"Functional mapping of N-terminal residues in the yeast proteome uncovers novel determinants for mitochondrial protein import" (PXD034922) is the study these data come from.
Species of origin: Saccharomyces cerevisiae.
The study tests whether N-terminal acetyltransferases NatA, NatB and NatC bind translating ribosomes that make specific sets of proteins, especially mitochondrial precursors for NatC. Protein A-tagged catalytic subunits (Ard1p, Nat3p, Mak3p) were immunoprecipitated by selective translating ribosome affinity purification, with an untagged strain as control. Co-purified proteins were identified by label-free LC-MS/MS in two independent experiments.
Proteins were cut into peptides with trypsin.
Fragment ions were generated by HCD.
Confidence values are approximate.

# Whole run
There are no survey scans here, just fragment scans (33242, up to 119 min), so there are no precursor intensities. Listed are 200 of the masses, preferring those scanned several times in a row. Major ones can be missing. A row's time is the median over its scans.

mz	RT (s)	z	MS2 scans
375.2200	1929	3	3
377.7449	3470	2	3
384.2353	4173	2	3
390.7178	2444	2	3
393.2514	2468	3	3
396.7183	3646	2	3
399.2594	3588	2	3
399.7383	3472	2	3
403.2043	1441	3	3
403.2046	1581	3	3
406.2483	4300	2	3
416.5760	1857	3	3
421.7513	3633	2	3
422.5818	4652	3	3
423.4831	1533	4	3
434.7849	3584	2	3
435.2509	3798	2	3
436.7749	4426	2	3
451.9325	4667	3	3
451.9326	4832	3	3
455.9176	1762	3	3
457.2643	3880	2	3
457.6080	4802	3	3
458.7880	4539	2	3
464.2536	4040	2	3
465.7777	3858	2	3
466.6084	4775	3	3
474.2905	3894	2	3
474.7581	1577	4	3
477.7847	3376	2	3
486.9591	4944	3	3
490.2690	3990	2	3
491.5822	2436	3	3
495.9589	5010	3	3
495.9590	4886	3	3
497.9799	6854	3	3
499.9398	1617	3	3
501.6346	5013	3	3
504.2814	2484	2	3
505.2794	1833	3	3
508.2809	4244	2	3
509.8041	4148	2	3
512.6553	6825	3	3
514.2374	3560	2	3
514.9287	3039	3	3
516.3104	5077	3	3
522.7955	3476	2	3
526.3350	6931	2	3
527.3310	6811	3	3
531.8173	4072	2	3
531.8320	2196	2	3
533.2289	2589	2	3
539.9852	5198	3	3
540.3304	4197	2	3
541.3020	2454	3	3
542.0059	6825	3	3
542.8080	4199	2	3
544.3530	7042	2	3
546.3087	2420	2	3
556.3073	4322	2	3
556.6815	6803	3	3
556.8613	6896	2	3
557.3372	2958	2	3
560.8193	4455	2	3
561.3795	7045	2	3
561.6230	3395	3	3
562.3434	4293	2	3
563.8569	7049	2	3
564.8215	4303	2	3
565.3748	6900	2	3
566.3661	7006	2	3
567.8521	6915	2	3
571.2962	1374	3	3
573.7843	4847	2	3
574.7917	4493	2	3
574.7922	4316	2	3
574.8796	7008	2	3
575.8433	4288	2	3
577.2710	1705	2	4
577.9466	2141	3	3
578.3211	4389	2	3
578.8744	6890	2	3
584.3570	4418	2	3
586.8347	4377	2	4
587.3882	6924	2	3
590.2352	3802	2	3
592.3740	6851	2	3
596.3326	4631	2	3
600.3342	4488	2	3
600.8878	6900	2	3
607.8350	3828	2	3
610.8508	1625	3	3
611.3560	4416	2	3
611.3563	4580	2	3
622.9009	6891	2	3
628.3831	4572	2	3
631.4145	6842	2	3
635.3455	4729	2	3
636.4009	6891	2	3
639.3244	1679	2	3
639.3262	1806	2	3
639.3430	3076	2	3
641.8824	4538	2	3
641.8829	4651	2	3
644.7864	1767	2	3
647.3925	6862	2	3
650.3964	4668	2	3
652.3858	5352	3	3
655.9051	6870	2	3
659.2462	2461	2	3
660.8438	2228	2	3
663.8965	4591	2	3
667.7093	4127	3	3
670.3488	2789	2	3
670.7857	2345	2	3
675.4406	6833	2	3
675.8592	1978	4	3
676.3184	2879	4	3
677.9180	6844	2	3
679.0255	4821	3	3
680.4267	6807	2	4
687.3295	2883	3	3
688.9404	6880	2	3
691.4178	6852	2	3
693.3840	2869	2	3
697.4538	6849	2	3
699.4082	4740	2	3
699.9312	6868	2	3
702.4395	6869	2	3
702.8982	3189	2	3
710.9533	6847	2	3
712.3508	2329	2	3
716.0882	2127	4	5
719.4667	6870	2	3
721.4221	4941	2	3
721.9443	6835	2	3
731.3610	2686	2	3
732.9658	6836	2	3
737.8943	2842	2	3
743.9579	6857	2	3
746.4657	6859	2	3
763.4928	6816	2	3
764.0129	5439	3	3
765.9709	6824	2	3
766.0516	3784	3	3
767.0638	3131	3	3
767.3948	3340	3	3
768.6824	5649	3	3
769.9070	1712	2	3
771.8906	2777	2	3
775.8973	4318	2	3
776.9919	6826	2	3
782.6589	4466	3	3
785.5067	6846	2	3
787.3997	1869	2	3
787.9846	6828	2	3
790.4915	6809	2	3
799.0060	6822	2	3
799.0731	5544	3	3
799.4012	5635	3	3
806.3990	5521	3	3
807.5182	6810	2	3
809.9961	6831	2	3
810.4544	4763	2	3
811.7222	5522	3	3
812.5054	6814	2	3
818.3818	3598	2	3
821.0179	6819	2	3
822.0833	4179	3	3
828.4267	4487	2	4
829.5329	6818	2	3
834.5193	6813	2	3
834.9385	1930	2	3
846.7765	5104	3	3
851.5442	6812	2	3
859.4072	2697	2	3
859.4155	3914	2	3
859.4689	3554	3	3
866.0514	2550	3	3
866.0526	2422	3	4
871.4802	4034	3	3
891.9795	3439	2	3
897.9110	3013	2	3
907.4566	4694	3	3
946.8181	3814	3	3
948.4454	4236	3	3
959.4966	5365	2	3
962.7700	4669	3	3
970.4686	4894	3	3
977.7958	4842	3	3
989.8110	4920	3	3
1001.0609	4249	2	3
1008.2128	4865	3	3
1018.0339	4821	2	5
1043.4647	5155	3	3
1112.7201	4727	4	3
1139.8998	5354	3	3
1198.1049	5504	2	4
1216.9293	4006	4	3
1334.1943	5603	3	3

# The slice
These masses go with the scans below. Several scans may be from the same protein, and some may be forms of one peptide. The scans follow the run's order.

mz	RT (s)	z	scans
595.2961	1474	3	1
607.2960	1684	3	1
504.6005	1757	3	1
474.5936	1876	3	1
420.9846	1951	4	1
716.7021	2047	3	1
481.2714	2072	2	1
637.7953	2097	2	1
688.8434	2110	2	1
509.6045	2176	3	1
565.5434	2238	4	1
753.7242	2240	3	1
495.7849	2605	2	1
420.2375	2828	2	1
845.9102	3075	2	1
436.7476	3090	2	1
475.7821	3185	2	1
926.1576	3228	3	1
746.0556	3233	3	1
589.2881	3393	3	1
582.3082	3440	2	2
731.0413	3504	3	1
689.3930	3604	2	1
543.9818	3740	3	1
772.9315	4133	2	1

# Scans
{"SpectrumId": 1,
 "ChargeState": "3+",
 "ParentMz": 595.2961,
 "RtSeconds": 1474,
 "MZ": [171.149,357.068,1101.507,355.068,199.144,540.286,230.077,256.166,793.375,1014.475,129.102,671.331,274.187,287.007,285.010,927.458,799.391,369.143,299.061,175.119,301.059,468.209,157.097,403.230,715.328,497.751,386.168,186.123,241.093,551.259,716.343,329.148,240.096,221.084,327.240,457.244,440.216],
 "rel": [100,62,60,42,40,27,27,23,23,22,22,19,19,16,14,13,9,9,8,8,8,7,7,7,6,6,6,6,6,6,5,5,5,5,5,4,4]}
Ions assigned: y(1)+ at 175.119, y(2)+ at 274.187, y(3)+ at 403.230, y(4)+ at 540.286, y(5)+ at 671.331, y(6)+ at 799.391, y(8)+ at 1014.475, y(9)+ at 1101.507, y(9)++ at 551.259, y(12)++ at 715.328, y(14)++ at 793.375, b(2)+ at 199.144, b(3)+ at 256.166, a(2)+ at 171.149, internal-VG-CO at 129.102, internal-VG at 157.097, internal-DN at 230.077, internal-VDN at 329.148, internal-GVDN at 386.168
Rank 1: VVGVDNVSSQQMHEVR (firm)
Source protein: Large ribosomal subunit protein uL10 (RPP0, P05317)

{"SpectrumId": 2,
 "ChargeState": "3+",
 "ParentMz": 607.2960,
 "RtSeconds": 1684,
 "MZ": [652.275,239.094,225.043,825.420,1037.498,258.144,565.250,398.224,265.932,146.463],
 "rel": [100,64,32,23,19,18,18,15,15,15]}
Ions assigned: y(5)+ at 565.250, y(6)+ at 652.275, b(3)+ at 398.224, b(8)+ at 825.420, y(2)-H2O+ at 258.144, b(10)-H2O+ at 1037.498
Rank 1: LFHPTSAAETLSSSDEK (good)
Source protein: Serine/threonine-protein kinase PKH2 (PKH2, Q12236)

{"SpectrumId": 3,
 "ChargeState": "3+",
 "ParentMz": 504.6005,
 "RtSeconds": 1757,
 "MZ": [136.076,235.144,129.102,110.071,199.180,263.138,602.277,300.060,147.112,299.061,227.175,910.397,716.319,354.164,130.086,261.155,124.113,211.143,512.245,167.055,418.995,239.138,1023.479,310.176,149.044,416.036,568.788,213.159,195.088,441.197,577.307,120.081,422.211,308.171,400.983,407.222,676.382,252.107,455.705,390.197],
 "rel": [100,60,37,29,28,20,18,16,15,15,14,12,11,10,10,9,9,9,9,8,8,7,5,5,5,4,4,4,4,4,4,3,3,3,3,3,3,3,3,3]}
Ions assigned: y(1)+ at 147.112, y(2)+ at 261.155, y(3)+ at 390.197, y(5)+ at 602.277, y(6)+ at 716.319, y(8)+ at 910.397, y(8)++ at 455.705, y(9)+ at 1023.479, y(9)++ at 512.245, y(10)++ at 568.788, b(2)+ at 263.138, y(1)-H2O+ at 129.102, y(1)-NH3+ at 130.086, a(2)+ at 235.144, internal-GH at 195.088, internal-II-CO at 199.180, internal-VI at 213.159, internal-II at 227.175, internal-HN at 252.107, internal-IGH at 308.171, internal-IGHN at 422.211, immonium H at 110.071, immonium Y at 136.076
Rank 1: YVIIIGHNPDENK (firm)
Source protein: Large ribosomal subunit protein uL2B (RPL2B, P0CX46)

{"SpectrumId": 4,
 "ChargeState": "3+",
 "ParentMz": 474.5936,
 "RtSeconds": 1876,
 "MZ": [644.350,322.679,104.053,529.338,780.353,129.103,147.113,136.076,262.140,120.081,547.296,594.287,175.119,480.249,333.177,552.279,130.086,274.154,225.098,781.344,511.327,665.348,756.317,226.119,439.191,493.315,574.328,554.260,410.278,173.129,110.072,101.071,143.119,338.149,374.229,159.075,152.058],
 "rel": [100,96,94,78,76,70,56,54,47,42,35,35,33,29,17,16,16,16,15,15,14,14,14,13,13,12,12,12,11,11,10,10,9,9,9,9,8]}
Ions assigned: y(1)+ at 147.113, y(2)+ at 262.140, y(3)+ at 333.177, y(4)+ at 480.249, y(5)+ at 594.287, y(7)+ at 780.353, b(5)+ at 529.338, y(1)-H2O+ at 129.103, y(1)-NH3+ at 130.086, b(4)-H2O+ at 410.278, b(5)-H2O+ at 511.327, immonium F at 120.081
Rank 1: KLVSTIDANFADK (firm)
Source protein: Large ribosomal subunit protein eL8B (RPL8B, P29453) (or a close relative)

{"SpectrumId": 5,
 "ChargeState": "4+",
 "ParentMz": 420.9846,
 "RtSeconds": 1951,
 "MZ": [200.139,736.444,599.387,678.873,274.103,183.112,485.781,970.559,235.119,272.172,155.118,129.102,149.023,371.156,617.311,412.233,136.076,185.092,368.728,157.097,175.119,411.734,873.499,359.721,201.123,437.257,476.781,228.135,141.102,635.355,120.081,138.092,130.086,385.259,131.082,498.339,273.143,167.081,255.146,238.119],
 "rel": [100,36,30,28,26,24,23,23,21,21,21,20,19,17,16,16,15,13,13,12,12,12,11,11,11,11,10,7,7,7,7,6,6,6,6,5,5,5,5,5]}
Ions assigned: y(1)+ at 175.119, y(2)+ at 272.172, y(3)+ at 385.259, y(4)+ at 498.339, y(5)+ at 599.387, y(6)+ at 736.444, y(6)++ at 368.728, y(7)+ at 873.499, y(7)++ at 437.257, y(8)+ at 970.559, y(8)++ at 485.781, y(11)++ at 635.355, y(12)++ at 678.873, b(2)+ at 228.135, y(2)-NH3+ at 255.146, y(6)-H2O++ at 359.721, y(8)-H2O++ at 476.781, a(2)+ at 200.139, internal-PS-CO at 157.097, internal-PS-H2O at 167.081, internal-PS at 185.092, internal-PH at 235.119, internal-SAD at 274.103, internal-PSAD at 371.156
Rank 1: NLPSADLPHHTLLPR (firm)
Source protein: Protein phosphatase type 2A regulatory subunit RTS3 (RTS3, P53289)

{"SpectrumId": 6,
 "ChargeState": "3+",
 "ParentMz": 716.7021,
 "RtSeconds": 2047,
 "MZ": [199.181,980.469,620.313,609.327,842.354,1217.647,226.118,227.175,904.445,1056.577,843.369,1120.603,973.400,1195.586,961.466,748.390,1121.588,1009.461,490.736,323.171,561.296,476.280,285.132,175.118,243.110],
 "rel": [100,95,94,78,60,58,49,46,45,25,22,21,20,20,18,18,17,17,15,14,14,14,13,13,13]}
Ions assigned: y(1)+ at 175.118, y(4)+ at 476.280, y(8)+ at 980.469, y(8)++ at 490.736, y(10)+ at 1195.586, y(16)++ at 904.445, y(17)++ at 961.466, b(2)+ at 227.175, a(2)+ at 199.181
Rank 1: LLNPTNNSVSKPEYDLSTR (good)
Source protein: Serine/threonine-protein kinase PKH2 (PKH2, Q12236)

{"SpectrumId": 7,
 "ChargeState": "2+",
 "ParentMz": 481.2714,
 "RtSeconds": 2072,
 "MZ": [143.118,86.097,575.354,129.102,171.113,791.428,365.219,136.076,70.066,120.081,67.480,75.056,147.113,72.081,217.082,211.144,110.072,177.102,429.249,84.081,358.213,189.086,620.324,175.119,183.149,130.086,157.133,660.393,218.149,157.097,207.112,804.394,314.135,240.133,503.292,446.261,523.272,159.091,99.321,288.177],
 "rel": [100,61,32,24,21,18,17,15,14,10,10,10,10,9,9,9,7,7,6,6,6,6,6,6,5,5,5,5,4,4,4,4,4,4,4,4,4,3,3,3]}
Ions assigned: y(1)+ at 147.113, y(2)+ at 218.149, y(3)+ at 365.219, y(5)+ at 575.354, y(5)++ at 288.177, y(7)+ at 791.428, b(2)+ at 171.113, y(1)-H2O+ at 129.102, y(1)-NH3+ at 130.086, b(3)-H2O+ at 240.133, a(2)+ at 143.118, internal-PI-CO at 183.149, internal-SE-CO at 189.086, internal-PI at 211.144, internal-SE at 217.082, internal-SEP at 314.135, internal-PIF at 358.213, internal-PIFA at 429.249, immonium P at 70.066, immonium K-NH3 at 84.081, immonium L/I at 86.097, immonium F at 120.081
Rank 1: GISEPIFAK (firm)
Source protein: Protein SQS1 (SQS1, P53866)

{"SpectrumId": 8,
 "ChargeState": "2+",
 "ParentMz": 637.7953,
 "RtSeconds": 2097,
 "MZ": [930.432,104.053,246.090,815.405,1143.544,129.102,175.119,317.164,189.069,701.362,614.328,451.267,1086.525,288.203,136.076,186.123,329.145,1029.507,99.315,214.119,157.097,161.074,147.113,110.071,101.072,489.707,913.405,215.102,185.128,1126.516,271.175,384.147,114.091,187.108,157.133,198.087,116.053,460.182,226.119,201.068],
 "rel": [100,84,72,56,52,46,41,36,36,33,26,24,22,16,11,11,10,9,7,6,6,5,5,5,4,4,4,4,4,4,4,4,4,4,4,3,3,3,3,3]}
Ions assigned: y(1)+ at 175.119, y(2)+ at 288.203, y(3)+ at 451.267, y(4)+ at 614.328, y(5)+ at 701.362, y(6)+ at 815.405, y(7)+ at 930.432, y(8)+ at 1029.507, y(9)+ at 1086.525, y(10)+ at 1143.544, b(2)+ at 189.069, b(3)+ at 246.090, b(5)+ at 460.182, y(2)-NH3+ at 271.175, y(7)-NH3+ at 913.405, y(10)-NH3+ at 1126.516, a(2)+ at 161.074, internal-GV-CO at 129.102, internal-GV at 157.097, internal-VD-CO at 187.108, internal-GGV at 214.119, internal-VD at 215.102, internal-VDN at 329.145, immonium M at 104.053, immonium Y at 136.076
Rank 1: MGGVDNSYYLR (firm)
Source protein: Protein SQS1 (SQS1, P53866)

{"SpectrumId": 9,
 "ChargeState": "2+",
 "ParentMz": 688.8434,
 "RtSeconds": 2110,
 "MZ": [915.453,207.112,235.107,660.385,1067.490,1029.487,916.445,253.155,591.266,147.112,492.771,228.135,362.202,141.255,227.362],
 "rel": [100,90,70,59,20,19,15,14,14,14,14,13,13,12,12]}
Ions assigned: y(1)+ at 147.112, y(3)+ at 362.202, y(5)+ at 591.266, y(8)+ at 915.453, y(9)+ at 1029.487, b(2)+ at 235.107, a(2)+ at 207.112, internal-LN at 228.135
Rank 1: SFLNPNLNDSQK (firm)
Source protein: DNA polymerase alpha-associated DNA helicase A (HCS1, P34243)

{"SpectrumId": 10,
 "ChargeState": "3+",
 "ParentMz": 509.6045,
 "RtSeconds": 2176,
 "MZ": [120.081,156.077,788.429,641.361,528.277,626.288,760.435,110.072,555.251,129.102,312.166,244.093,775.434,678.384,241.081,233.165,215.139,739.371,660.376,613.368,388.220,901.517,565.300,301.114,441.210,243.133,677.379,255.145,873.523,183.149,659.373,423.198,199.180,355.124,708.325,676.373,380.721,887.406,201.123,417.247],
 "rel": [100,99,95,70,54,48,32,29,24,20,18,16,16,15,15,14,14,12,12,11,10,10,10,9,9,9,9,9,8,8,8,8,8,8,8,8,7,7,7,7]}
Ions assigned: y(1)+ at 156.077, y(2)+ at 255.145, y(3)+ at 312.166, y(4)+ at 441.210, y(5)+ at 555.251, y(6)+ at 626.288, y(7)+ at 739.371, b(4)+ at 528.277, b(5)+ at 641.361, b(6)+ at 788.429, b(7)+ at 901.517, y(4)-H2O+ at 423.198, a(5)+ at 613.368, a(6)+ at 760.435, a(7)+ at 873.523, internal-EI-CO at 215.139, internal-EI at 243.133, internal-NE at 244.093, internal-NEG at 301.114, immonium H at 110.072, immonium F at 120.081
Rank 1: LREEIFIANEGVH (firm)
Source protein: Large ribosomal subunit protein uL2B (RPL2B, P0CX46)

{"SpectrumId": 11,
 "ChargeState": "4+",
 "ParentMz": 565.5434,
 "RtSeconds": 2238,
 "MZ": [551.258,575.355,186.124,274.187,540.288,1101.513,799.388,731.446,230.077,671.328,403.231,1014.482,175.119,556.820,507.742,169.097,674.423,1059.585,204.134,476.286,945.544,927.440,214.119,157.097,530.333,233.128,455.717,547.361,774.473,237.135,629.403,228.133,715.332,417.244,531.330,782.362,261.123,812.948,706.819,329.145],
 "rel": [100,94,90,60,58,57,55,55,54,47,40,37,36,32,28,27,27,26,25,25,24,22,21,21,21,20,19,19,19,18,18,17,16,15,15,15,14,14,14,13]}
Compared with scan 1, this peptide measures about 475.28 Da heavier. Shared peaks include that scan's y(3)+, y(4)+, y(5)+, y(6)+, y(8)+, y(9)+, y(9)++ and y(12)++. Shifted by that mass: scan 1's b(2)+ to 674.423 (b(6)+ here), b(3)+ to 731.446 (b(7)+ here).
Ions assigned: y(1)+ at 175.119, y(2)+ at 274.187, y(3)+ at 403.231, y(4)+ at 540.288, y(5)+ at 671.328, y(6)+ at 799.388, y(7)+ at 927.440, y(8)+ at 1014.482, y(8)++ at 507.742, y(9)+ at 1101.513, y(9)++ at 551.258, y(12)++ at 715.332, b(4)+ at 476.286, b(5)+ at 575.355, b(6)+ at 674.423, b(7)+ at 731.446, b(9)+ at 945.544, b(10)+ at 1059.585, y(6)-NH3+ at 782.362, y(7)-NH3++ at 455.717, y(12)-NH3++ at 706.819, a(5)+ at 547.361, internal-VG at 157.097, internal-NV-CO at 186.124, internal-NV at 214.119, internal-DN at 230.077, internal-VDN at 329.145
Rank 1: KSLFVVGVDNVSSQQMHEVR (firm)
Source protein: Large ribosomal subunit protein uL10 (RPP0, P05317)

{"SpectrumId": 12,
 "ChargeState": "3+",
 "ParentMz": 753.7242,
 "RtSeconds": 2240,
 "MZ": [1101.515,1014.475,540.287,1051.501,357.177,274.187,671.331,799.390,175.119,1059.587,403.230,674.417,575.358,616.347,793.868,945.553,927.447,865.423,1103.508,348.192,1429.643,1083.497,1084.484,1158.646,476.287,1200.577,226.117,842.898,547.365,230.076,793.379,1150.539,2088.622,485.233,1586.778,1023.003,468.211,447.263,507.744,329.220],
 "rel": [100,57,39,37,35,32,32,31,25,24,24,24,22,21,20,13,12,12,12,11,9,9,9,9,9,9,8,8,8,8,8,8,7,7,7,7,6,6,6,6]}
Same neutral mass as scan 11, in a different charge state and at about the same time. Shared peaks include that scan's y(3)+, y(4)+, y(5)+, y(6)+, y(7)+, y(8)+, y(8)++ and y(9)+.
Ions assigned: y(1)+ at 175.119, y(2)+ at 274.187, y(3)+ at 403.230, y(4)+ at 540.287, y(5)+ at 671.331, y(6)+ at 799.390, y(7)+ at 927.447, y(8)+ at 1014.475, y(8)++ at 507.744, y(9)+ at 1101.515, y(10)+ at 1200.577, y(12)+ at 1429.643, y(14)++ at 793.379, y(15)++ at 842.898, b(3)+ at 329.220, b(4)+ at 476.287, b(5)+ at 575.358, b(6)+ at 674.417, b(9)+ at 945.553, b(10)+ at 1059.587, b(11)+ at 1158.646, y(9)-H2O+ at 1083.497, y(9)-NH3+ at 1084.484, a(5)+ at 547.365, internal-DN at 230.076, internal-SLF at 348.192, internal-SLFV at 447.263
Rank 1: KSLFVVGVDNVSSQQMHEVR (firm)
Source protein: Large ribosomal subunit protein uL10 (RPP0, P05317)

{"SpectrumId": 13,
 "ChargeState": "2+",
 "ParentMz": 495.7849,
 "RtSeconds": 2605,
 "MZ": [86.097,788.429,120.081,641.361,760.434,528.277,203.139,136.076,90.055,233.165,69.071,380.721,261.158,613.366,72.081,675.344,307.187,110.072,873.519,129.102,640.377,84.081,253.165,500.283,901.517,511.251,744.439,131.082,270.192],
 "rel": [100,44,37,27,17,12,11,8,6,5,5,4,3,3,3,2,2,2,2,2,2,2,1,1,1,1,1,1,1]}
Relative to scan 10, this peptide measures about 536.24 Da lighter. Shared peaks include that scan's b(4)+, b(5)+, b(6)+ and b(7)+. Shifted by that mass: scan 10's y(6)+ to 90.055 (y(1)+ here), y(7)+ to 203.139 (y(2)+ here).
Ions assigned: y(1)+ at 90.055, y(2)+ at 203.139, b(2)+ at 270.192, b(4)+ at 528.277, b(5)+ at 641.361, b(6)+ at 788.429, b(7)+ at 901.517, b(2)-NH3+ at 253.165, b(4)-NH3+ at 511.251, a(4)+ at 500.283, a(5)+ at 613.366, a(6)+ at 760.434, a(7)+ at 873.519, internal-IF-CO at 233.165, internal-IF at 261.158, immonium L/I at 86.097, immonium F at 120.081
Rank 1: LREEIFIA (firm)
Source protein: Large ribosomal subunit protein uL2B (RPL2B, P0CX46)

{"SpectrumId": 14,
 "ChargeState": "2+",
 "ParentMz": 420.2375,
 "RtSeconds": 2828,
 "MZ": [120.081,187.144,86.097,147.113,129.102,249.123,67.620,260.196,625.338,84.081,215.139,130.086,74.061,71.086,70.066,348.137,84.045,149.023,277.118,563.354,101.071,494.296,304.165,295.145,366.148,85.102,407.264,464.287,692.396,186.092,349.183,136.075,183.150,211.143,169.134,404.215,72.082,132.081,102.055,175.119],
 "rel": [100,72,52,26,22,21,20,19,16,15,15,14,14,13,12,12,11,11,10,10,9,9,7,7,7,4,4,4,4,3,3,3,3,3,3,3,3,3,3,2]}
Ions assigned: y(1)+ at 147.113, y(2)+ at 260.196, y(3)+ at 407.264, y(4)+ at 494.296, y(5)+ at 625.338, b(2)+ at 215.139, y(1)-H2O+ at 129.102, y(1)-NH3+ at 130.086, y(5)-H2O++ at 304.165, a(1)+ at 74.061, a(2)+ at 187.144, internal-MSF-H2O at 348.137, internal-MSF at 366.148, immonium K-NH3 at 84.081, immonium L/I at 86.097, immonium F at 120.081
Rank 1: TLMSFLK (tentative); FEVGFLK (speculative)
More than one sequence is compatible with the scan.
Source protein: SAGA complex/NuA4 acetyltransferase complex subunit TRA1 (TRA1, P38811), if the peptide is right

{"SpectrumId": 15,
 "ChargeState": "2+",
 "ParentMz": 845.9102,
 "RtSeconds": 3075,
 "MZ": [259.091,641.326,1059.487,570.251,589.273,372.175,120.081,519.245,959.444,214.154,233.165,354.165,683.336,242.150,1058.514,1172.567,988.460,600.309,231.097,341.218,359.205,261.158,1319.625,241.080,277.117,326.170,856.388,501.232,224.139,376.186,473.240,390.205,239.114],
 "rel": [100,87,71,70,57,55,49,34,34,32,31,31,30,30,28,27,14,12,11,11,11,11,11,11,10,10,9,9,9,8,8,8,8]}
Ions assigned: y(5)+ at 589.273, y(9)+ at 988.460, y(10)+ at 1059.487, y(11)+ at 1172.567, y(12)+ at 1319.625, b(2)+ at 259.091, b(3)+ at 372.175, b(4)+ at 519.245, y(2)-NH3+ at 277.117, y(8)-H2O+ at 856.388, b(2)-H2O+ at 241.080, b(3)-H2O+ at 354.165, b(4)-H2O+ at 501.232, a(2)+ at 231.097, internal-IF-CO at 233.165, internal-HT at 239.114, internal-IF at 261.158, internal-EIF at 390.205, immonium F at 120.081
Rank 1: EEIFIANEGVHTGQF (good)
Source protein: Large ribosomal subunit protein uL2B (RPL2B, P0CX46)

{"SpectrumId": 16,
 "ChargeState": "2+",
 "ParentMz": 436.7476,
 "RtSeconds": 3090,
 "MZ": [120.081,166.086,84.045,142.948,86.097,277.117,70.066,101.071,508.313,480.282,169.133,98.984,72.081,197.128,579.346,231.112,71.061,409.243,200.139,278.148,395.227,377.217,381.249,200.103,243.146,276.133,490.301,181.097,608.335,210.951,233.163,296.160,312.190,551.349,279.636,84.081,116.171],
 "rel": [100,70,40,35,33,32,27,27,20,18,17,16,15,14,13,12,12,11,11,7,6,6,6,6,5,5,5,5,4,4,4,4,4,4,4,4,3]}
Ions assigned: y(1)+ at 166.086, b(2)+ at 197.128, b(4)+ at 395.227, b(5)+ at 508.313, b(6)+ at 579.346, y(2)-H2O+ at 276.133, y(2)-NH3+ at 277.117, b(4)-H2O+ at 377.217, b(5)-H2O+ at 490.301, a(2)+ at 169.133, internal-AQ at 200.103, internal-PPT-H2O at 278.148, internal-PPT at 296.160, internal-PTI at 312.190, internal-PPTI at 409.243, internal-PPTIA at 480.282, immonium P at 70.066, immonium V at 72.081, immonium Q-NH3 at 84.045, immonium L/I at 86.097, immonium Q at 101.071, immonium F at 120.081
Rank 1: VPPTIAQF (firm)
Source protein: Large ribosomal subunit protein eL8B (RPL8B, P29453) (or a close relative)

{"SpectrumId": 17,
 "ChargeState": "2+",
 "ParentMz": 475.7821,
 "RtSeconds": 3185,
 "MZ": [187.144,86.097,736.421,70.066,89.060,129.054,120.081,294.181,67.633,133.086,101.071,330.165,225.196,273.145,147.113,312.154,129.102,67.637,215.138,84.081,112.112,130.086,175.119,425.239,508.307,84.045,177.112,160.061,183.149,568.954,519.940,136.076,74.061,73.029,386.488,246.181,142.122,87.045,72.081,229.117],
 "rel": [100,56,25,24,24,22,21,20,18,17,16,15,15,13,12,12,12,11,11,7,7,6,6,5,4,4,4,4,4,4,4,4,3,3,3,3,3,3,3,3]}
Ions assigned: y(1)+ at 147.113, y(2)+ at 294.181, y(4)+ at 508.307, y(6)+ at 736.421, b(2)+ at 215.138, b(3)+ at 330.165, y(1)-H2O+ at 129.102, y(1)-NH3+ at 130.086, b(3)-H2O+ at 312.154, b(4)-H2O+ at 425.239, a(1)+ at 74.061, a(2)+ at 187.144, internal-ID at 229.117, immonium K-NH3 at 84.081, immonium L/I at 86.097, immonium F at 120.081
Rank 1: TIDITLFK (firm)
Source protein: Vacuolar protein sorting-associated protein 3 (VPS3, P23643)

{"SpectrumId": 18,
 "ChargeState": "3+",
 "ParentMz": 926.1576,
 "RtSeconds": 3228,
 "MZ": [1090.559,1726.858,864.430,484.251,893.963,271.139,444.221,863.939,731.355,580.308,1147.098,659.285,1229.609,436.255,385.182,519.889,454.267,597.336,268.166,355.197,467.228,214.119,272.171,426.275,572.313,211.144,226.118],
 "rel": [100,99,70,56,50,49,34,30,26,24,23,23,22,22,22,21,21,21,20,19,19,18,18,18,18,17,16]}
Ions assigned: y(4)+ at 444.221, y(5)+ at 572.313, y(11)+ at 1229.609, y(16)+ at 1726.858, y(16)++ at 863.939, y(21)++ at 1090.559, y(22)++ at 1147.098, b(2)+ at 214.119, b(3)+ at 271.139, b(4)+ at 385.182, b(5)+ at 484.251, b(6)+ at 597.336, b(5)-NH3+ at 467.228, b(6)-NH3+ at 580.308, internal-LP at 211.144, internal-PLG at 268.166, internal-EKP at 355.197, internal-PLGSV at 454.267
Rank 1: NVGNVLPLGSVPEGTIVSNVEEKPGDR (good)
Source protein: Large ribosomal subunit protein uL2B (RPL2B, P0CX46)

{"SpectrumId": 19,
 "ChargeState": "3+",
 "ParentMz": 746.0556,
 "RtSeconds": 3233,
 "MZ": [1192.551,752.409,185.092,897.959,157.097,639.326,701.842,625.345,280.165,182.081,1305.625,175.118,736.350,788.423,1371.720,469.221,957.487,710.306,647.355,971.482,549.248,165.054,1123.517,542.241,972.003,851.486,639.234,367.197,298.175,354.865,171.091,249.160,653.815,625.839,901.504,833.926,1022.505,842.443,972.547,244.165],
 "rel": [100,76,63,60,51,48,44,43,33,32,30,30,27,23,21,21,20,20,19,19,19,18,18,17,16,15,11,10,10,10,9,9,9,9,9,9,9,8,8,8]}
Ions assigned: y(1)+ at 182.081, b(6)+ at 788.423, b(7)+ at 901.504, b(8)+ at 972.547, b(12)+ at 1371.720, b(15)++ at 833.926, b(16)++ at 897.959, b(17)++ at 971.482
Rank 1: LREEIFIANEGVHTGQFIY (good)
Source protein: Large ribosomal subunit protein uL2B (RPL2B, P0CX46)

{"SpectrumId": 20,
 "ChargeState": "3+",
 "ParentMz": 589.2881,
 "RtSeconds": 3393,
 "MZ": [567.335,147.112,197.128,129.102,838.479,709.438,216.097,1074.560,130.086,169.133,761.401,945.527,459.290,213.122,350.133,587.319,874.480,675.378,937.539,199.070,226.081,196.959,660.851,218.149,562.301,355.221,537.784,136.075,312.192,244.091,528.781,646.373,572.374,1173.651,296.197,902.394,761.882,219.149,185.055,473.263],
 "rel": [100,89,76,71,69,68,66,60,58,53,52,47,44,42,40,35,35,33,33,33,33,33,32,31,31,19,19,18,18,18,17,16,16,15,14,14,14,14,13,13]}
Ions assigned: y(1)+ at 147.112, y(5)+ at 646.373, y(6)+ at 761.401, y(7)+ at 874.480, y(8)+ at 945.527, y(8)++ at 473.263, y(9)+ at 1074.560, y(9)++ at 537.784, y(10)++ at 587.319, y(11)++ at 660.851, y(13)++ at 761.882, b(2)+ at 244.091, y(1)-H2O+ at 129.102, y(1)-NH3+ at 130.086, y(9)-H2O++ at 528.781, b(2)-H2O+ at 226.081, a(2)+ at 216.097, internal-SDF at 350.133
Rank 1: NESDFVEALDKELEK (firm)
Source protein: Vacuolar transporter chaperone 3 complex subunit 3 (VTC3, Q02725)

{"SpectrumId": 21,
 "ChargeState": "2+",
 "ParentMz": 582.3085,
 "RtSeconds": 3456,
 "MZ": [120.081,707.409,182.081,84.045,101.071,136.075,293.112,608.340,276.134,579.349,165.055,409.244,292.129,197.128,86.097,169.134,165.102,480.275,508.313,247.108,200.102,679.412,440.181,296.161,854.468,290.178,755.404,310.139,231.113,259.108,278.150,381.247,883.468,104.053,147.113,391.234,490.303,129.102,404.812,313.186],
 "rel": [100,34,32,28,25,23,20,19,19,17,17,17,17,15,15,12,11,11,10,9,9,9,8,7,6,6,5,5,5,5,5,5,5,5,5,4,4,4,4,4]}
Compared with scan 16, the neutral mass is about 291.12 Da heavier. The peaks in common include scan 16's b(2)+, b(5)+ and b(6)+.
Ions assigned: y(1)+ at 182.081, y(2)+ at 310.139, b(2)+ at 197.128, b(5)+ at 508.313, b(6)+ at 579.349, b(7)+ at 707.409, y(2)-H2O+ at 292.129, y(2)-NH3+ at 293.112, y(3)-NH3+ at 440.181, b(5)-H2O+ at 490.303, a(2)+ at 169.134, a(7)+ at 679.412, internal-AQ at 200.102, internal-QF at 276.134, internal-PPT-H2O at 278.150, internal-PPT at 296.161, internal-IAQ at 313.186, internal-PPTI at 409.244, internal-PPTIAQ at 608.340, immonium Q-NH3 at 84.045, immonium L/I at 86.097, immonium Q at 101.071, immonium F at 120.081, immonium Y at 136.075
Rank 1: VPPTIAQFQY (firm)
Source protein: Large ribosomal subunit protein eL8B (RPL8B, P29453) (or a close relative)

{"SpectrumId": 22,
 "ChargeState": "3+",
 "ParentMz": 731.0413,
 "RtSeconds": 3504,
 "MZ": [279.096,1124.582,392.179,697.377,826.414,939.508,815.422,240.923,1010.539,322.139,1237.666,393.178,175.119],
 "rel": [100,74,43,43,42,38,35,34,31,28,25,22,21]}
Ions assigned: y(1)+ at 175.119, y(6)+ at 697.377, y(7)+ at 826.414, y(8)+ at 939.508, y(9)+ at 1010.539, y(10)+ at 1124.582, y(11)+ at 1237.666, y(15)++ at 815.422, b(2)+ at 279.096, b(3)+ at 392.179, internal-TGY at 322.139, internal-TGYA at 393.178
Rank 1: YDIAVTGYALNALEGHSQLR (firm)
Source protein: Endoplasmic reticulum transmembrane helix translocase (SPF1, P39986)

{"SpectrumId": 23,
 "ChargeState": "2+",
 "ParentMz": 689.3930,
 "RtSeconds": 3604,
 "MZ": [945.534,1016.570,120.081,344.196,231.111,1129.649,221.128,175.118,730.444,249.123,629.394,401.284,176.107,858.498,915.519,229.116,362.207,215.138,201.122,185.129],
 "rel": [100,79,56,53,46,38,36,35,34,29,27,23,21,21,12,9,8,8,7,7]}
Ions assigned: y(1)+ at 175.118, y(3)+ at 401.284, y(5)+ at 629.394, y(6)+ at 730.444, y(7)+ at 858.498, y(8)+ at 945.534, y(9)+ at 1016.570, y(10)+ at 1129.649, b(2)+ at 249.123, b(3)+ at 362.207, b(2)-H2O+ at 231.111, b(3)-H2O+ at 344.196, a(2)+ at 221.128, internal-LA at 185.129, internal-ID-CO at 201.122, internal-TL at 215.138, internal-ID at 229.116, immonium F at 120.081
Rank 1: FTLASQTIDLLR (firm)
Source protein: Peroxisomal protein 2 (PXP2, P47148)

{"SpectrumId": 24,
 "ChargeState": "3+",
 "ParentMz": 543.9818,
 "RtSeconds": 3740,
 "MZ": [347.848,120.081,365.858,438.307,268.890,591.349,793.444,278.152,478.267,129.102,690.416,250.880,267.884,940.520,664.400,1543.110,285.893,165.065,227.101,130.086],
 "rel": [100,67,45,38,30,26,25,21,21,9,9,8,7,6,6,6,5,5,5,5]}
Ions assigned: y(2)+ at 278.152, y(4)+ at 478.267, y(5)+ at 591.349, y(6)+ at 690.416, b(4)+ at 438.307, b(6)+ at 664.400, b(7)+ at 793.444, b(8)+ at 940.520, y(1)-H2O+ at 129.102, y(1)-NH3+ at 130.086, internal-PE at 227.101, immonium F at 120.081
Rank 1: KPIVPEEFVLSIMK (firm)
Source protein: tRNA acetyltransferase TAN1 (TAN1, P53072)

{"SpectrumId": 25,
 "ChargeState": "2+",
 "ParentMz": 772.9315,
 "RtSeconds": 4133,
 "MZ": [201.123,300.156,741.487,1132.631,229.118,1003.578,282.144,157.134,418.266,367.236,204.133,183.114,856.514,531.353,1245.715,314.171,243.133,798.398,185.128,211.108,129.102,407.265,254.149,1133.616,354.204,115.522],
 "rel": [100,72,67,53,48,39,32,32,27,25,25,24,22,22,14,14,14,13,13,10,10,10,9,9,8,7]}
Ions assigned: y(2)+ at 204.133, y(4)+ at 418.266, y(5)+ at 531.353, y(7)+ at 741.487, y(8)+ at 856.514, y(9)+ at 1003.578, y(10)+ at 1132.631, y(11)+ at 1245.715, b(2)+ at 229.118, b(3)+ at 300.156, y(1)-H2O+ at 129.102, b(2)-H2O+ at 211.108, b(3)-H2O+ at 282.144, a(2)+ at 201.123, internal-AI-CO at 157.134, internal-AI at 185.128, internal-IE at 243.133, internal-AIE at 314.171
Rank 1: EVAIEFDPILTIGK (firm)
Source protein: Protein SQS1 (SQS1, P53866)

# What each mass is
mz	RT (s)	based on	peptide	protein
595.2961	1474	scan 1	VVGVDNVSSQQMHEVR	RPP0
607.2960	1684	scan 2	LFHPTSAAETLSSSDEK	PKH2
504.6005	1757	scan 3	YVIIIGHNPDENK	RPL2B
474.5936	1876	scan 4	KLVSTIDANFADK	RPL8B (or a close relative)
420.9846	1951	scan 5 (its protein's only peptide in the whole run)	NLPSADLPHHTLLPR	RTS3 (rests on one peptide)
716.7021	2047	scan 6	LLNPTNNSVSKPEYDLSTR	PKH2
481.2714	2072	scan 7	GISEPIFAK	SQS1
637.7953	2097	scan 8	MGGVDNSYYLR	SQS1
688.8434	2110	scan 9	SFLNPNLNDSQK	HCS1
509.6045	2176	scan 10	LREEIFIANEGVH	RPL2B
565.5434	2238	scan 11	KSLFVVGVDNVSSQQMHEVR	RPP0
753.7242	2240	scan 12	KSLFVVGVDNVSSQQMHEVR	RPP0
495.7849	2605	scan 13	LREEIFIA	RPL2B
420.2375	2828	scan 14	TLMSFLK (uncertain)	TRA1, if the peptide is right
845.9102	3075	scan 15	EEIFIANEGVHTGQF	RPL2B
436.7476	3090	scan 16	VPPTIAQF	RPL8B (or a close relative)
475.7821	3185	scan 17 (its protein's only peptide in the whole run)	TIDITLFK	VPS3 (rests on one peptide)
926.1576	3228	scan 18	NVGNVLPLGSVPEGTIVSNVEEKPGDR	RPL2B
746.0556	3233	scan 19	LREEIFIANEGVHTGQFIY	RPL2B
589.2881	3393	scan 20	NESDFVEALDKELEK	VTC3
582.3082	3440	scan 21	VPPTIAQFQY	RPL8B (or a close relative)
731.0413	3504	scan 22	YDIAVTGYALNALEGHSQLR	SPF1
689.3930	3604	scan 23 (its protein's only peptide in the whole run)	FTLASQTIDLLR	PXP2 (rests on one peptide)
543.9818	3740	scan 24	KPIVPEEFVLSIMK	TAN1
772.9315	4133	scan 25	EVAIEFDPILTIGK	SQS1

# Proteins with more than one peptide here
- Scans 1, 11 and 12: 2 peptides of Large ribosomal subunit protein uL10 (RPP0, P05317). These scans cover residues 23-42 of its 312 residues.
- Scans 2 and 6: 2 peptides of Serine/threonine-protein kinase PKH2 (PKH2, Q12236). These scans cover residues 327-345 and 843-859 of its 1081 residues.
- Scans 3, 10, 13, 15, 18 and 19: 6 peptides of Large ribosomal subunit protein uL2B (RPL2B, P0CX46). These scans cover residues 71-89, 97-123 and 133-145 of its 254 residues.
- Scans 4, 16 and 21: 3 peptides of Large ribosomal subunit protein eL8B (RPL8B, P29453). These scans cover residues 71-80 and 213-225 of its 256 residues. Each could also come from a close relative.
- Scans 7, 8 and 25: 3 peptides of Protein SQS1 (SQS1, P53866). These scans cover residues 236-249, 401-411 and 746-754 of its 767 residues.